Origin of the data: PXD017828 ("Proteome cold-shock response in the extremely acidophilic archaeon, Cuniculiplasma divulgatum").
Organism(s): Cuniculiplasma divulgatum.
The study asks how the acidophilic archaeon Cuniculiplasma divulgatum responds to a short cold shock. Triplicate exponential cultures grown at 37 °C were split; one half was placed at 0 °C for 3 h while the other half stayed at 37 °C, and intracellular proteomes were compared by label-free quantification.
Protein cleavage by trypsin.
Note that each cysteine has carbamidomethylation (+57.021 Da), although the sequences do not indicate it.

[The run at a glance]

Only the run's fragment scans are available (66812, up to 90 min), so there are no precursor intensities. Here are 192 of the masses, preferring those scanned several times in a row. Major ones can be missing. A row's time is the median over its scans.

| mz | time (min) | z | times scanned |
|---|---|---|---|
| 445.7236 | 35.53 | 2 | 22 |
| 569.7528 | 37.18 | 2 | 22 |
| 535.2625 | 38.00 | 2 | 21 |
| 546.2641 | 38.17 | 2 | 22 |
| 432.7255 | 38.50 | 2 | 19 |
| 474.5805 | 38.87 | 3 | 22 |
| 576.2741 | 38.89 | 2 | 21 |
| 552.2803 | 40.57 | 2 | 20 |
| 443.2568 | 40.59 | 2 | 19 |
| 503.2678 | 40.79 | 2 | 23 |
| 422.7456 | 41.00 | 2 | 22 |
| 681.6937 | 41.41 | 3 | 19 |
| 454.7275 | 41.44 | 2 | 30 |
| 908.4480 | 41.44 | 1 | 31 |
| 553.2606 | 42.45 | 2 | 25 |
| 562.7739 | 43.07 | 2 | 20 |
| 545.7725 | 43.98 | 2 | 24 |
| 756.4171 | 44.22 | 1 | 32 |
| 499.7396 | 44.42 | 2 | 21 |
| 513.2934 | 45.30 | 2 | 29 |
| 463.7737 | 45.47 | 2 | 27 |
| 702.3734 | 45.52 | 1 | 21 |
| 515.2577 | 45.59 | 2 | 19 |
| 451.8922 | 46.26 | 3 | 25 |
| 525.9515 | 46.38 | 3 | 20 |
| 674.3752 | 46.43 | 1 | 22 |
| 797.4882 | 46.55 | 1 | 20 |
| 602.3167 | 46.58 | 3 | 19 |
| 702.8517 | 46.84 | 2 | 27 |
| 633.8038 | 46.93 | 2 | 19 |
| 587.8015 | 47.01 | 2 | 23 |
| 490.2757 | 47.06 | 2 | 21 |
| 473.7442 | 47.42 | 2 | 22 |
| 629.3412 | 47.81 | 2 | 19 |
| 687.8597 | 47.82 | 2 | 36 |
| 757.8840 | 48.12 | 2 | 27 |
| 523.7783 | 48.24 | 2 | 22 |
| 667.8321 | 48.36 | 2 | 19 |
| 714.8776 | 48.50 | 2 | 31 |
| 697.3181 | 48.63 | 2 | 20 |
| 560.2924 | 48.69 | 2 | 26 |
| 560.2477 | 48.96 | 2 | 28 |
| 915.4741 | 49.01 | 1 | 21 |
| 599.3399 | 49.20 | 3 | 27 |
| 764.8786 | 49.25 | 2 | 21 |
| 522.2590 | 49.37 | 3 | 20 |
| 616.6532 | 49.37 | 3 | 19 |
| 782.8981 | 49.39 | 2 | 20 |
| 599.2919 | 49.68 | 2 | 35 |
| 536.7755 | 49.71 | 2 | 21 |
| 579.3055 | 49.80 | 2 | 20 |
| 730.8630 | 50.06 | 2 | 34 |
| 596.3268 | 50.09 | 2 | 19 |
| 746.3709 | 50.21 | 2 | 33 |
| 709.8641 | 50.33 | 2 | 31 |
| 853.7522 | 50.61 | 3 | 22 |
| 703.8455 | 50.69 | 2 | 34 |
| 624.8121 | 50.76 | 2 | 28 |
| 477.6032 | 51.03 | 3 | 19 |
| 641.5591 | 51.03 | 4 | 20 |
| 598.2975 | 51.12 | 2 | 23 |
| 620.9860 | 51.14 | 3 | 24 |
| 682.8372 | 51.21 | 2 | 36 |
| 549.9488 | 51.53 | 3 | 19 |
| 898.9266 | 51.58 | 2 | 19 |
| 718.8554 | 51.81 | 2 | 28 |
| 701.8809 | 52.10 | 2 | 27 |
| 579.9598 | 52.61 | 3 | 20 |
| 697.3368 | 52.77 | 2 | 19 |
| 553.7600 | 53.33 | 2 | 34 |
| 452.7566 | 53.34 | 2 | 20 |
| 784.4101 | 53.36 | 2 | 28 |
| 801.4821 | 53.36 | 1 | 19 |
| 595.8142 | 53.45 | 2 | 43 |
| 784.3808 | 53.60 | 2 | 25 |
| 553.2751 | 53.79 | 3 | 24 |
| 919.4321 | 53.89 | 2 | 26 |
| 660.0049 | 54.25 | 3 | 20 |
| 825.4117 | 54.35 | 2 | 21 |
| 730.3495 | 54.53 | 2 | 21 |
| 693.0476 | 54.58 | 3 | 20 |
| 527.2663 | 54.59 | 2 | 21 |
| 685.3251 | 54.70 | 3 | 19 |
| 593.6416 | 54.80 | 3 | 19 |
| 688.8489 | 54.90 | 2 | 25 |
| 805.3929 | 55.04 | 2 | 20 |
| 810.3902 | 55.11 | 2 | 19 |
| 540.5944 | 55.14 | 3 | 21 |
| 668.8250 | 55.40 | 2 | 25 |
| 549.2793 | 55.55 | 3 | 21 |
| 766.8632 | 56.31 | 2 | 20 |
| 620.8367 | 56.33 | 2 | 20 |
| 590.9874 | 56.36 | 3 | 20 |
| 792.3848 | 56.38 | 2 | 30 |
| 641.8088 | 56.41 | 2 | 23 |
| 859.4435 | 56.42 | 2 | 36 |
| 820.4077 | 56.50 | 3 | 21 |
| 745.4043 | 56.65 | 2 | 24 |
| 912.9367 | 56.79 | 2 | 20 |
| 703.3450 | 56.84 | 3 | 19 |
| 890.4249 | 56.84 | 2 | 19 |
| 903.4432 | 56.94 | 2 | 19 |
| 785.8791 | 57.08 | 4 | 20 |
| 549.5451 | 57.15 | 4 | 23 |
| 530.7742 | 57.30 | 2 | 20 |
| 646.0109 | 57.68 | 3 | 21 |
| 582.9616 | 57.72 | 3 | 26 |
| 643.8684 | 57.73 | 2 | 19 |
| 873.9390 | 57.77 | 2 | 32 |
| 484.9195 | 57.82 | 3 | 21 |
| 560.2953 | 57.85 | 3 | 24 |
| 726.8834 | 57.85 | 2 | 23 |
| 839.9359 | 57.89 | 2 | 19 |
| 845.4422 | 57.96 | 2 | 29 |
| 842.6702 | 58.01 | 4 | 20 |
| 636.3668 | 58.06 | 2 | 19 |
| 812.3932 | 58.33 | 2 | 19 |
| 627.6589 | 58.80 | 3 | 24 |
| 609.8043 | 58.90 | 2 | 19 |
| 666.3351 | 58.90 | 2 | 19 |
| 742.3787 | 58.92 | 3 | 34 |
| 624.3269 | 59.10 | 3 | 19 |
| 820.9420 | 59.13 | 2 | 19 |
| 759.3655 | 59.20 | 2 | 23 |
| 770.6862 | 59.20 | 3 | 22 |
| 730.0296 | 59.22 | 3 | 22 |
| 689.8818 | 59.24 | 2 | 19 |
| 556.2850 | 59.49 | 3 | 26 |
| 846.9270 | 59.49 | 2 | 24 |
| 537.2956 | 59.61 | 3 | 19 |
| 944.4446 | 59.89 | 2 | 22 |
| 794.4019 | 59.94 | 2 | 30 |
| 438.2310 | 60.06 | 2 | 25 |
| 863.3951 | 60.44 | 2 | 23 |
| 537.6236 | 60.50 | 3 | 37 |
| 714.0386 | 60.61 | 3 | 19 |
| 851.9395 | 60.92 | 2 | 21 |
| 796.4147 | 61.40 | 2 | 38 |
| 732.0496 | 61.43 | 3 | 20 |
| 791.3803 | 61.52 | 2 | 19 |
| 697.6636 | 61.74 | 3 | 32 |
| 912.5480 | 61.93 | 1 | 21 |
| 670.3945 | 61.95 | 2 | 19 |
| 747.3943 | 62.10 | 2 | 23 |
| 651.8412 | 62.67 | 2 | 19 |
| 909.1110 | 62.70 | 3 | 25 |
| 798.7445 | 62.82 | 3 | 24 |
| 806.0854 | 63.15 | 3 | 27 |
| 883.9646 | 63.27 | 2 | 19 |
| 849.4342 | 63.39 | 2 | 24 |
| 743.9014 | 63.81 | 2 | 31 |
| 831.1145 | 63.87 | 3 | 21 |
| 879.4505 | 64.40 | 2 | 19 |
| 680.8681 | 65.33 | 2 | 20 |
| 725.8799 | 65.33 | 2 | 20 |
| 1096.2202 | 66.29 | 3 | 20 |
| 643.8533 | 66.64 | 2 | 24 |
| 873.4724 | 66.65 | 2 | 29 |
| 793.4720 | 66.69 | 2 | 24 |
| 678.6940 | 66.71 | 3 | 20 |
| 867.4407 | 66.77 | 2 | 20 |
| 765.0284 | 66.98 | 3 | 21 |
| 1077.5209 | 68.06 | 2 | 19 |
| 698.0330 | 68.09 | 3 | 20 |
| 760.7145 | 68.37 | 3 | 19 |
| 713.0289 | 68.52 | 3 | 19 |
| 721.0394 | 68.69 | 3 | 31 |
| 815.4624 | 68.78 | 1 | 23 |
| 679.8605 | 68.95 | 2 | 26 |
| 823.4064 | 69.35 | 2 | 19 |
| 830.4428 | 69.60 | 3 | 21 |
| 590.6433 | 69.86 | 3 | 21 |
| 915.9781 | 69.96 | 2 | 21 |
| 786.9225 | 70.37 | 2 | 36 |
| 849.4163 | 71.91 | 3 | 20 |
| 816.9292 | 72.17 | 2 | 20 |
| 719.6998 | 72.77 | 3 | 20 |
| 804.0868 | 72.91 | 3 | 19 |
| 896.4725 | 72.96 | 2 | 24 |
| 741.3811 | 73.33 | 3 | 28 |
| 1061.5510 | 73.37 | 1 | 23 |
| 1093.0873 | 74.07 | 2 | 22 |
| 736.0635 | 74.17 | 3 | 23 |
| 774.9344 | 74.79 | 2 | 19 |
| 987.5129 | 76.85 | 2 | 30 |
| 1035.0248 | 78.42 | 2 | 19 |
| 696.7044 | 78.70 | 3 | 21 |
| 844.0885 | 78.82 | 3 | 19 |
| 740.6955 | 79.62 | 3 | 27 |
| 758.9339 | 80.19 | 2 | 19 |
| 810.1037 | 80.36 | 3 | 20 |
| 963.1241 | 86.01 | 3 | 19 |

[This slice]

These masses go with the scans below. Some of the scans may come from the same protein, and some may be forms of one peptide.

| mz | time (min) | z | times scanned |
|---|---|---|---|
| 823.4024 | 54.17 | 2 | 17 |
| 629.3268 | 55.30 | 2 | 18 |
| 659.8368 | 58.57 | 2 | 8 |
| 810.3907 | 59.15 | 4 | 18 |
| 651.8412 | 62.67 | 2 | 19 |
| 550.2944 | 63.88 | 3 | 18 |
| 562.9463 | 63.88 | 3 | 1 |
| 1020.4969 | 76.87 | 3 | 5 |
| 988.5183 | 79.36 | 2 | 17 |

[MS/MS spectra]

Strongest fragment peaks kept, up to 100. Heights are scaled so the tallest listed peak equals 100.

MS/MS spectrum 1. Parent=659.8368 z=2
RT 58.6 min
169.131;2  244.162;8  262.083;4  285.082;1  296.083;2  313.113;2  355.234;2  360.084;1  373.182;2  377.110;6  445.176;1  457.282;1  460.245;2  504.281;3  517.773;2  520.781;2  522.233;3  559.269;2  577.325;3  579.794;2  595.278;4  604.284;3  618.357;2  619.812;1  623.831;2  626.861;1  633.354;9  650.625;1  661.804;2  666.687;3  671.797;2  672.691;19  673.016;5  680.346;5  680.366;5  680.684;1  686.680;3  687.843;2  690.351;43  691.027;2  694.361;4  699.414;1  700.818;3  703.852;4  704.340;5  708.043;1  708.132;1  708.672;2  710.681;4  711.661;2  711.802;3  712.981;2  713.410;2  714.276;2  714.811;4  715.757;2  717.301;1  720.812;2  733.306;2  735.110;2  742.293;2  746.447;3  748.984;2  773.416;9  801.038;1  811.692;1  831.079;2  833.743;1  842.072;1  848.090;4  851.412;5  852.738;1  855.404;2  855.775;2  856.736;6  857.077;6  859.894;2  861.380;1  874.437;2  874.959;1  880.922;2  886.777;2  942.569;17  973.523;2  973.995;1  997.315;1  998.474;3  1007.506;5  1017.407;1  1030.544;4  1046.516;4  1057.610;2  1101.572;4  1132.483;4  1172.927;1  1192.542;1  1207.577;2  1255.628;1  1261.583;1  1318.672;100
Fragment assignments: 244.162 y2, 633.354 y5, 746.447 y6, 942.569 y8, 1057.610 y9, 262.083 b2, 377.110 b3, 520.781 y9-NH3++, 577.325 y10-H2O++, 313.113 b3-CH4SO, 360.084 b3-NH3
Matches: {"M[+15.9949]NDPVIFLEPK": 0.90}
Source protein: 2-oxoacid dehydrogenase multienzyme complex, 2-oxoacid decarboxylase (E1) component subunit beta (CSP5_0255, A0A1N5SJU9)

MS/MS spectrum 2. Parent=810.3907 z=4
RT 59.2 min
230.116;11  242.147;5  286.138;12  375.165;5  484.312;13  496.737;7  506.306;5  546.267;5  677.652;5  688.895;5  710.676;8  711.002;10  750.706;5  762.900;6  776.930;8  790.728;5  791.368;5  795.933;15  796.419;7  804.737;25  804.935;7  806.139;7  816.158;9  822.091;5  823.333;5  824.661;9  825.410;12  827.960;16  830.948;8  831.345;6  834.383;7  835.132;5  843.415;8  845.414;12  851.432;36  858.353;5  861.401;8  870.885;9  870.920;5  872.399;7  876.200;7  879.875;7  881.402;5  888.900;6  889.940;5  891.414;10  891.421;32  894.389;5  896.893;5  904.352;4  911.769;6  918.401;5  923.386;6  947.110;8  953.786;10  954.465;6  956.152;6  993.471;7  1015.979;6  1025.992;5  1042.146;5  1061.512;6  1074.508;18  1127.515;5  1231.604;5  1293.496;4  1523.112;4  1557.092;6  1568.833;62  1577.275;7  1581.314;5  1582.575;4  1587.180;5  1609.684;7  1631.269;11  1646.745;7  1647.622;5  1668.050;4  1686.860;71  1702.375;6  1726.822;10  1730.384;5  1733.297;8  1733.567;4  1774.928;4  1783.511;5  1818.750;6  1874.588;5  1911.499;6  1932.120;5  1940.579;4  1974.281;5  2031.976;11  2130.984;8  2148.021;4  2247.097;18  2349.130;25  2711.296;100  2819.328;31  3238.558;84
Fragment assignments: 891.421 y8, 496.737 y9++, 546.267 y10++, 2711.296 y26, 2148.021 b21, 1074.508 b21++, 2247.097 b22, 1015.979 b20-H2O++, 2130.984 b21-NH3, 806.139 precursor-NH3++++, 3238.558 precursor
Matches: {"GGLYHSQSGEAYFAHTAGLTVVTPSNPYDAK": 0.60}
Source protein: 2-oxoacid dehydrogenase multienzyme complex, 2-oxoacid decarboxylase (E1) component subunit beta (CSP5_0255, A0A1N5SJU9), if the peptide is right

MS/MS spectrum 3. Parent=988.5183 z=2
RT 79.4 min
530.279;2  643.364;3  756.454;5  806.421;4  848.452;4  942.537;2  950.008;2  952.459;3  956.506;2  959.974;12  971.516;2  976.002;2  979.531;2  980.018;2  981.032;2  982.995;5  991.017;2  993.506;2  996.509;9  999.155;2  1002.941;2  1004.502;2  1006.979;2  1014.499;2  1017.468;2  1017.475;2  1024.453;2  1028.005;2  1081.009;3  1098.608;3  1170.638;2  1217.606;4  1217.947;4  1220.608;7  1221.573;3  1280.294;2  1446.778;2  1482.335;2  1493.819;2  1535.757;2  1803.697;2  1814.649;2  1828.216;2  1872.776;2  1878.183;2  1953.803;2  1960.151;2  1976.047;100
Fragment assignments: 806.421 y8, 1220.608 y12, 1446.778 y14, 530.279 b5, 643.364 b6, 756.454 b7, 942.537 b9, 1170.638 b11, 979.531 precursor-H2O++, 980.018 precursor-NH3++, 1976.047 precursor
Matches: {"DTSIILLGEDIGVDGGVFR": 0.60}
Source protein: 2-oxoacid dehydrogenase multienzyme complex, 2-oxoacid decarboxylase (E1) component subunit beta (CSP5_0255, A0A1N5SJU9), if the peptide is right

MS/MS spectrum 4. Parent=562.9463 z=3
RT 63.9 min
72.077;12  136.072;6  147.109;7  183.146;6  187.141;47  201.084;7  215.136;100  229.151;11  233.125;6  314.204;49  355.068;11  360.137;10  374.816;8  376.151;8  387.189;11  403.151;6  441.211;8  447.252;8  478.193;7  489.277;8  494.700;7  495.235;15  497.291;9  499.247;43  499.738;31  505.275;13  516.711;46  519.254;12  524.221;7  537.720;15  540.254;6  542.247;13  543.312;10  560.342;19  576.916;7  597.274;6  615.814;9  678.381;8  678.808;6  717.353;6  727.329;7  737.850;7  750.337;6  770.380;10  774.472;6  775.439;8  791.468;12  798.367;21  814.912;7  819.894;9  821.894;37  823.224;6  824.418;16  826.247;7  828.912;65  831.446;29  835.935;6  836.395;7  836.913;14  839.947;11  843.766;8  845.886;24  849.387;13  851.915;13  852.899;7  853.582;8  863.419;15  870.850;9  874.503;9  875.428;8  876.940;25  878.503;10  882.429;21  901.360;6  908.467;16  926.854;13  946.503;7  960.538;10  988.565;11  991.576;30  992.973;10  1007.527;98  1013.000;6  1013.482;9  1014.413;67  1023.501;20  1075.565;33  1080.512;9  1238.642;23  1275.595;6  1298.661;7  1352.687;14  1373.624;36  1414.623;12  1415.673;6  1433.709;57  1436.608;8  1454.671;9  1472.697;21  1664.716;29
Fragment assignments: nothing assigned
Matches: unknown

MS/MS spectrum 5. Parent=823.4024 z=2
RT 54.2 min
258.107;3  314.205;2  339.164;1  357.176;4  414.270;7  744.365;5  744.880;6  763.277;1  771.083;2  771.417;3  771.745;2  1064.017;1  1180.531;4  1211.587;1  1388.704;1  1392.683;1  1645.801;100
Fragment assignments: 414.270 y4, 1388.704 y12, 258.107 b2, 357.176 b3, 339.164 b3-H2O, 1645.801 precursor
Matches: {"QEVPDEEYEIPIGK": 0.60}
Source protein: 2-oxoacid dehydrogenase multienzyme complex, 2-oxoacid decarboxylase (E1) component subunit beta (CSP5_0255, A0A1N5SJU9), if the peptide is right

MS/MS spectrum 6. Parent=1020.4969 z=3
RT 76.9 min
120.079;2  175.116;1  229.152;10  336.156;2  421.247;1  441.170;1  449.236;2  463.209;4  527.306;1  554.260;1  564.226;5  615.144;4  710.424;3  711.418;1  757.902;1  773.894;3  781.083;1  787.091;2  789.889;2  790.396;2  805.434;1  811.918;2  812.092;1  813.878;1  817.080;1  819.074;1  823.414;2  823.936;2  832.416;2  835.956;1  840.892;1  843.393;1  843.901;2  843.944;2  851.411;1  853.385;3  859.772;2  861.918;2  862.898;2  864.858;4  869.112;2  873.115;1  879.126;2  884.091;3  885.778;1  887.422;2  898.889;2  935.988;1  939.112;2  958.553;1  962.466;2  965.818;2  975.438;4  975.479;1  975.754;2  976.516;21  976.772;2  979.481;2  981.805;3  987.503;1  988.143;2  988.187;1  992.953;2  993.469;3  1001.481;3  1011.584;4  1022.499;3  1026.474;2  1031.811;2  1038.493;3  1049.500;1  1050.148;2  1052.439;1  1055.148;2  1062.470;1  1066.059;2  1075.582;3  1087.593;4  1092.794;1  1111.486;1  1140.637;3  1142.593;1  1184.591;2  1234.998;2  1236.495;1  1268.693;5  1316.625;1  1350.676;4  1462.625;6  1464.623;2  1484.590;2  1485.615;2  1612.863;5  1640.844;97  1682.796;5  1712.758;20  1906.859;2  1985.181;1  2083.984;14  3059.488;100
Fragment assignments: 976.516 y9, 1075.582 y10, 1350.676 y13, 992.953 b18++, 2083.984 b19, 3059.488 precursor, 120.079 immonium F
Matches: {"ASLLHEGNDFTFITYGSMVPTVMNTVSK": 0.60}
Source protein: 2-oxoacid dehydrogenase multienzyme complex, 2-oxoacid decarboxylase (E1) component subunit beta (CSP5_0255, A0A1N5SJU9), if the peptide is right

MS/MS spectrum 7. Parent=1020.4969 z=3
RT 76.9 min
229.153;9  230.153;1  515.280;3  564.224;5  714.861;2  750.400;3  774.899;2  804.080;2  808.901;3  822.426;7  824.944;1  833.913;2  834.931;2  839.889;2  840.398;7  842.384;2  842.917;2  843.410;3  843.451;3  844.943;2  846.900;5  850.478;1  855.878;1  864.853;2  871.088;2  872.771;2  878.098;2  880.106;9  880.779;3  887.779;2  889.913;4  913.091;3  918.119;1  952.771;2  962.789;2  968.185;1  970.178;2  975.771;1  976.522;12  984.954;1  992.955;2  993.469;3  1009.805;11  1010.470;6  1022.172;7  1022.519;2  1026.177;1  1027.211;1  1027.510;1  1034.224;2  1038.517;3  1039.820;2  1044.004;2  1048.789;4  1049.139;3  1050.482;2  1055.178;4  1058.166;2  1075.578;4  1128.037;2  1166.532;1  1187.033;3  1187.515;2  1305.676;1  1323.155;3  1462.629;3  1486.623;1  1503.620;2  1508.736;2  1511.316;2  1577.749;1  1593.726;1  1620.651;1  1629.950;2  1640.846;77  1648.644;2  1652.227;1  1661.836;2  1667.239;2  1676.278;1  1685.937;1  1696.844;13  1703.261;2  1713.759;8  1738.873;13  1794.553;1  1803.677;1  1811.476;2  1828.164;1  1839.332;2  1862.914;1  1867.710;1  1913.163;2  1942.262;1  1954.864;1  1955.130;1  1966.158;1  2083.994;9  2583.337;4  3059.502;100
Fragment assignments: 976.522 y9, 1075.578 y10, 822.426 b8, 992.955 b18++, 2083.994 b19, 714.861 b13-NH3++, 846.900 b15-NH3++, 3059.502 precursor
Matches: {"ASLLHEGNDFTFITYGSMVPTVMNTVSK": 0.60}
Source protein: 2-oxoacid dehydrogenase multienzyme complex, 2-oxoacid decarboxylase (E1) component subunit beta (CSP5_0255, A0A1N5SJU9), if the peptide is right

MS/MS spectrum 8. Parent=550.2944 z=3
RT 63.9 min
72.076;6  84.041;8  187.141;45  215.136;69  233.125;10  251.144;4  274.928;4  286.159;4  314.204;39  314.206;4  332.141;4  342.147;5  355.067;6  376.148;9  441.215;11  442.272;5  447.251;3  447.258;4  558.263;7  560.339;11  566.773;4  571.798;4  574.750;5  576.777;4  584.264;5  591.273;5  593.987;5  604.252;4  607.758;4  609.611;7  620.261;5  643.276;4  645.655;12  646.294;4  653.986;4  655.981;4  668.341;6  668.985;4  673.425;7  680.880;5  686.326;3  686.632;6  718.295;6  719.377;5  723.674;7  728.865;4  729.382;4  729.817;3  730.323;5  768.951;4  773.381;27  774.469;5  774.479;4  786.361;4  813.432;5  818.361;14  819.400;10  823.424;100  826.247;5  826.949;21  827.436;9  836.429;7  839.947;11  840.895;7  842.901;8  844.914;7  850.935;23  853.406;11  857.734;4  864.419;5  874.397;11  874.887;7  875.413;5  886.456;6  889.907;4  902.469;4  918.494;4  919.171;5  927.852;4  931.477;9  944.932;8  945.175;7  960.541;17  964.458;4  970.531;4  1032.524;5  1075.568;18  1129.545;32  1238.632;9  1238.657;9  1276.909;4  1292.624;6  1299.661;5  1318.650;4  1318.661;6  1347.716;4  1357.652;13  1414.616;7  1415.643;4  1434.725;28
Fragment assignments: 447.258 y4, 560.339 y5, 673.425 y6, 774.469 y7, 960.541 y9, 1075.568 y10, 1238.632 y11, 668.341 y12++, 1434.725 y13, 215.136 b2, 314.206 b3, 875.413 b8, 1318.650 y12-NH3, 1299.661 b12-NH3, 187.141 a2, 376.148 PYD internal
Matches: {"TLVPYDGETILNSVK": 0.99}
Source protein: 2-oxoacid dehydrogenase multienzyme complex, 2-oxoacid decarboxylase (E1) component subunit beta (CSP5_0255, A0A1N5SJU9)

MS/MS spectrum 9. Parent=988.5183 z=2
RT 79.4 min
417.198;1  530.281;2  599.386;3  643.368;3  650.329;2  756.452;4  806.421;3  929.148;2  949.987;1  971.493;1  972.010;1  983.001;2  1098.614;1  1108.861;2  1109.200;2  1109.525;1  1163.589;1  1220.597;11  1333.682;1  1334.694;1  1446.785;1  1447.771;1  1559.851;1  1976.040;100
Fragment assignments: 650.329 y6, 806.421 y8, 1220.597 y12, 1333.682 y13, 1559.851 y15, 417.198 b4, 530.281 b5, 643.368 b6, 756.452 b7, 1976.040 precursor, 1334.694 y13 isotope
Matches: {"DTSIILLGEDIGVDGGVFR": 0.90}
Source protein: 2-oxoacid dehydrogenase multienzyme complex, 2-oxoacid decarboxylase (E1) component subunit beta (CSP5_0255, A0A1N5SJU9)

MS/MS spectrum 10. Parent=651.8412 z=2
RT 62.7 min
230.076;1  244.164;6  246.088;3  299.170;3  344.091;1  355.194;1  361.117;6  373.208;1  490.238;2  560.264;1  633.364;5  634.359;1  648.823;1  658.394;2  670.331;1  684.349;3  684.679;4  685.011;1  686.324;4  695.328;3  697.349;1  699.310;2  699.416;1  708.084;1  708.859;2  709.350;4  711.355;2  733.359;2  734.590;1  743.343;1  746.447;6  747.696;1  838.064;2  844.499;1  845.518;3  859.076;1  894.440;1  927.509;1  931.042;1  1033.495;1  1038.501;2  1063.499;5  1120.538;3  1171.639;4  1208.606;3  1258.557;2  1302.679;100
Relative to scan 1, the neutral mass is about 15.99 Da lighter. Shared peaks include scan 1's y2, y5 and y6. Moved by the same mass: that scan's b2 to 246.088, b3 to 361.117.
Fragment assignments: 244.164 y2, 373.208 y3, 633.364 y5, 746.447 y6, 845.518 y7, 1171.639 y10, 246.088 b2, 361.117 b3, 670.331 b6, 355.194 y3-H2O, 344.091 b3-NH3, 1302.679 precursor
Matches: {"MNDPVIFLEPK": 0.99}
Source protein: 2-oxoacid dehydrogenase multienzyme complex, 2-oxoacid decarboxylase (E1) component subunit beta (CSP5_0255, A0A1N5SJU9)

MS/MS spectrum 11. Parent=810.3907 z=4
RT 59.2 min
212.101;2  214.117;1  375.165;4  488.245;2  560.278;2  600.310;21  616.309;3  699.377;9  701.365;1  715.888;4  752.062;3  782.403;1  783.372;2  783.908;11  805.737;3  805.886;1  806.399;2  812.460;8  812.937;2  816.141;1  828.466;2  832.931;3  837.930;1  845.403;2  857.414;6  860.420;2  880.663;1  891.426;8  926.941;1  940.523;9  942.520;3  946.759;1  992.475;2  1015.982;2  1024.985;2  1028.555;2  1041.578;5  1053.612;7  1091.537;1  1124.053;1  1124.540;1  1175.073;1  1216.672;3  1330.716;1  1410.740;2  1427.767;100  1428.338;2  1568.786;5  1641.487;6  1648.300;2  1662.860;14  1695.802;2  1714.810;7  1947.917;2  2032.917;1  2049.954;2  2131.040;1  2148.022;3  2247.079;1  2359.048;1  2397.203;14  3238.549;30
Fragment assignments: 891.426 y8, 992.475 y9, 1091.537 y10, 1947.917 b19, 1024.985 b20++, 2148.022 b21, 2247.079 b22, 1124.053 b22++, 1015.982 b20-H2O++, 805.886 precursor-H2O++++, 3238.549 precursor
Matches: {"GGLYHSQSGEAYFAHTAGLTVVTPSNPYDAK": 0.60}
Source protein: 2-oxoacid dehydrogenase multienzyme complex, 2-oxoacid decarboxylase (E1) component subunit beta (CSP5_0255, A0A1N5SJU9), if the peptide is right

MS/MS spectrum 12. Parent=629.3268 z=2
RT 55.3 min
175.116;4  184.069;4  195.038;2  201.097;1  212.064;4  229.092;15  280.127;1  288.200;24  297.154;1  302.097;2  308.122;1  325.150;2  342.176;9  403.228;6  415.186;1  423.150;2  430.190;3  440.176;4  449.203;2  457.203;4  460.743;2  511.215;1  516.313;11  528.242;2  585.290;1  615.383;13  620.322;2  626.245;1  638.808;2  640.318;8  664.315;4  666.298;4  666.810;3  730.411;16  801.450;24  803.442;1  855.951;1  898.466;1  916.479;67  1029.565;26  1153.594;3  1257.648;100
Fragment assignments: 175.116 y1, 288.200 y2, 403.228 y3, 516.313 y4, 615.383 y5, 730.411 y6, 801.450 y7, 916.479 y8, 1029.565 y9, 229.092 b2, 342.176 b3, 457.203 b4, 528.242 b5, 898.466 y8-H2O, 212.064 b2-NH3, 325.150 b3-NH3, 440.176 b4-NH3, 511.215 b5-NH3, 626.245 b6-NH3, 201.097 a2, 620.322 precursor-H2O++, 1257.648 precursor, 302.097 DAD internal
Matches: {"NNLDADVIDLR": 0.99}
Source protein: 2-oxoacid dehydrogenase multienzyme complex, 2-oxoacid decarboxylase (E1) component subunit beta (CSP5_0255, A0A1N5SJU9)

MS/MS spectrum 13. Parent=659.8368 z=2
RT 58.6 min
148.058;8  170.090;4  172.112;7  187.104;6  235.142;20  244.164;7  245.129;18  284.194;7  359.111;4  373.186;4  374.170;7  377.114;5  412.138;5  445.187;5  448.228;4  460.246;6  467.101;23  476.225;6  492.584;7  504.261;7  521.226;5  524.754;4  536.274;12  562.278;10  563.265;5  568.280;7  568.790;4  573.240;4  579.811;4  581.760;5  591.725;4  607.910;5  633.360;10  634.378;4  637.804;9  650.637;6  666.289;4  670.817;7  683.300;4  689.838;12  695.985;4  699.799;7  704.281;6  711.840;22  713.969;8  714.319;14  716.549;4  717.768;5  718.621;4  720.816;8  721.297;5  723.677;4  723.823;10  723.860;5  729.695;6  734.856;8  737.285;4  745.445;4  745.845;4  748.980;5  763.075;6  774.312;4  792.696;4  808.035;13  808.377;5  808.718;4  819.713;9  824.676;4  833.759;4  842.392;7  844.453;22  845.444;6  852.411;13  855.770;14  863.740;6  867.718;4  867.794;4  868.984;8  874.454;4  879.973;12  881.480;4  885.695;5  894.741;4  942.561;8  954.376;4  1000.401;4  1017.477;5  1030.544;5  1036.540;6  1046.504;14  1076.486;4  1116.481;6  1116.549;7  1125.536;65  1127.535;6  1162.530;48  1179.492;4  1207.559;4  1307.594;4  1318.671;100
Same precursor as scan 1 and at about the same time. Shared peaks include that scan's b3, y2, y5 and y8.
Fragment assignments: 244.164 y2, 633.360 y5, 942.561 y8, 377.114 b3, 573.240 b5, 1318.671 precursor
Matches: {"M[+15.9949]NDPVIFLEPK": 0.90}
Source protein: 2-oxoacid dehydrogenase multienzyme complex, 2-oxoacid decarboxylase (E1) component subunit beta (CSP5_0255, A0A1N5SJU9)

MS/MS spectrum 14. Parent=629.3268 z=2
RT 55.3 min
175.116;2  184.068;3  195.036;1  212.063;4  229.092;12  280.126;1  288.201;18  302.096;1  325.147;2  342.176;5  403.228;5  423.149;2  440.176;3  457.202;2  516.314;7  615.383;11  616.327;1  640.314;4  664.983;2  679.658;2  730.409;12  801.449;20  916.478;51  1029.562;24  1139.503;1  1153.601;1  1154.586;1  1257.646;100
Same precursor as scan 12 and at about the same time. Shared peaks include that scan's y2, y3, y4, y5, y6, y7, y8 and y9.
Fragment assignments: 175.116 y1, 288.201 y2, 403.228 y3, 516.314 y4, 615.383 y5, 730.409 y6, 801.449 y7, 916.478 y8, 1029.562 y9, 229.092 b2, 342.176 b3, 457.202 b4, 212.063 b2-NH3, 325.147 b3-NH3, 440.176 b4-NH3, 1257.646 precursor, 302.096 DAD internal
Matches: {"NNLDADVIDLR": 0.99}
Source protein: 2-oxoacid dehydrogenase multienzyme complex, 2-oxoacid decarboxylase (E1) component subunit beta (CSP5_0255, A0A1N5SJU9)

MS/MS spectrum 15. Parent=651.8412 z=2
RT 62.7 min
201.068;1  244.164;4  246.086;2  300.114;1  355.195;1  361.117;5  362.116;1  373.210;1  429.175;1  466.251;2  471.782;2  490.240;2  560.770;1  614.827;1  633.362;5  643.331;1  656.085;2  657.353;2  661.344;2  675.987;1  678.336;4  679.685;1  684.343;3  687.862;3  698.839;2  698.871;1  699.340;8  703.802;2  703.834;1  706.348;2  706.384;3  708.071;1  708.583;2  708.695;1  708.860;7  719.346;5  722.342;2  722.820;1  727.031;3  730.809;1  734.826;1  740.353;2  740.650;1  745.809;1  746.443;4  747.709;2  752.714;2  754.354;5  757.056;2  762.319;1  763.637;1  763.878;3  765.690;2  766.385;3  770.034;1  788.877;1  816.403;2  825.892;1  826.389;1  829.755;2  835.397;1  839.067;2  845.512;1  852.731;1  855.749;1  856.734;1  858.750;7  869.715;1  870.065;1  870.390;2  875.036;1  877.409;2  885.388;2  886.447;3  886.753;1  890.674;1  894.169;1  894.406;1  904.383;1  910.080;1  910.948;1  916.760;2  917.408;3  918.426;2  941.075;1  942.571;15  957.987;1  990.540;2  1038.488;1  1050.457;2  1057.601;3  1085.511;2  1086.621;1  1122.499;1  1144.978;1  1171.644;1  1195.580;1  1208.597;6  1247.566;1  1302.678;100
Same precursor as scan 10 and at about the same time. Recurring here: scan 10's b2, b3, y2, y3, y5, y6, y7 and y10.
Fragment assignments: 244.164 y2, 373.210 y3, 633.362 y5, 746.443 y6, 845.512 y7, 942.571 y8, 471.782 y8++, 1057.601 y9, 1171.644 y10, 246.086 b2, 361.117 b3, 355.195 y3-H2O, 643.331 precursor-NH3++, 1302.678 precursor
Matches: {"MNDPVIFLEPK": 0.90}
Source protein: 2-oxoacid dehydrogenase multienzyme complex, 2-oxoacid decarboxylase (E1) component subunit beta (CSP5_0255, A0A1N5SJU9)

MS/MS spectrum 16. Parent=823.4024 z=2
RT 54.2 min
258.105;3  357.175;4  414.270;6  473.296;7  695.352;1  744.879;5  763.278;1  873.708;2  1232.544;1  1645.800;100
Fragment assignments: 414.270 y4, 258.105 b2, 357.175 b3, 1232.544 b10, 1645.800 precursor
Matches: {"QEVPDEEYEIPIGK": 0.60}
Source protein: 2-oxoacid dehydrogenase multienzyme complex, 2-oxoacid decarboxylase (E1) component subunit beta (CSP5_0255, A0A1N5SJU9), if the peptide is right

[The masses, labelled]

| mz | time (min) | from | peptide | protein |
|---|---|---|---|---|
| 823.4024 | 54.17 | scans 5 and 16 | QEVPDEEYEIPIGK (uncertain) | 2-oxoacid dehydrogenase multienzyme complex, 2-oxoacid decarboxylase (E1) component subunit beta (A0A1N5SJU9), if the peptide is right |
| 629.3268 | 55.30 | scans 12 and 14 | NNLDADVIDLR | 2-oxoacid dehydrogenase multienzyme complex, 2-oxoacid decarboxylase (E1) component subunit beta (A0A1N5SJU9) |
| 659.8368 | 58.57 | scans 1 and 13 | M[+15.9949]NDPVIFLEPK | 2-oxoacid dehydrogenase multienzyme complex, 2-oxoacid decarboxylase (E1) component subunit beta (A0A1N5SJU9) |
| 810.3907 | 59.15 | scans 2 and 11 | GGLYHSQSGEAYFAHTAGLTVVTPSNPYDAK (uncertain) | 2-oxoacid dehydrogenase multienzyme complex, 2-oxoacid decarboxylase (E1) component subunit beta (A0A1N5SJU9), if the peptide is right |
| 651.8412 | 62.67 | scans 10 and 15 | MNDPVIFLEPK | 2-oxoacid dehydrogenase multienzyme complex, 2-oxoacid decarboxylase (E1) component subunit beta (A0A1N5SJU9) |
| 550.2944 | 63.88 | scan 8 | TLVPYDGETILNSVK | 2-oxoacid dehydrogenase multienzyme complex, 2-oxoacid decarboxylase (E1) component subunit beta (A0A1N5SJU9) |
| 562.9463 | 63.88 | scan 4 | unassigned | - |
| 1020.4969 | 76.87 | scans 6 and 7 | ASLLHEGNDFTFITYGSMVPTVMNTVSK (uncertain) | 2-oxoacid dehydrogenase multienzyme complex, 2-oxoacid decarboxylase (E1) component subunit beta (A0A1N5SJU9), if the peptide is right |
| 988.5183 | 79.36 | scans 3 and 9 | DTSIILLGEDIGVDGGVFR | 2-oxoacid dehydrogenase multienzyme complex, 2-oxoacid decarboxylase (E1) component subunit beta (A0A1N5SJU9) |

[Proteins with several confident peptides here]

- Scans 1, 8, 9, 10, 12, 13, 14 and 15: 4 peptides of 2-oxoacid dehydrogenase multienzyme complex, 2-oxoacid decarboxylase (E1) component subunit beta (CSP5_0255, A0A1N5SJU9). These scans cover residues 23-41, 166-176 and 226-251 of its 324 residues. Scans 2, 3, 5, 6, 7, 11 and 16 may belong here too.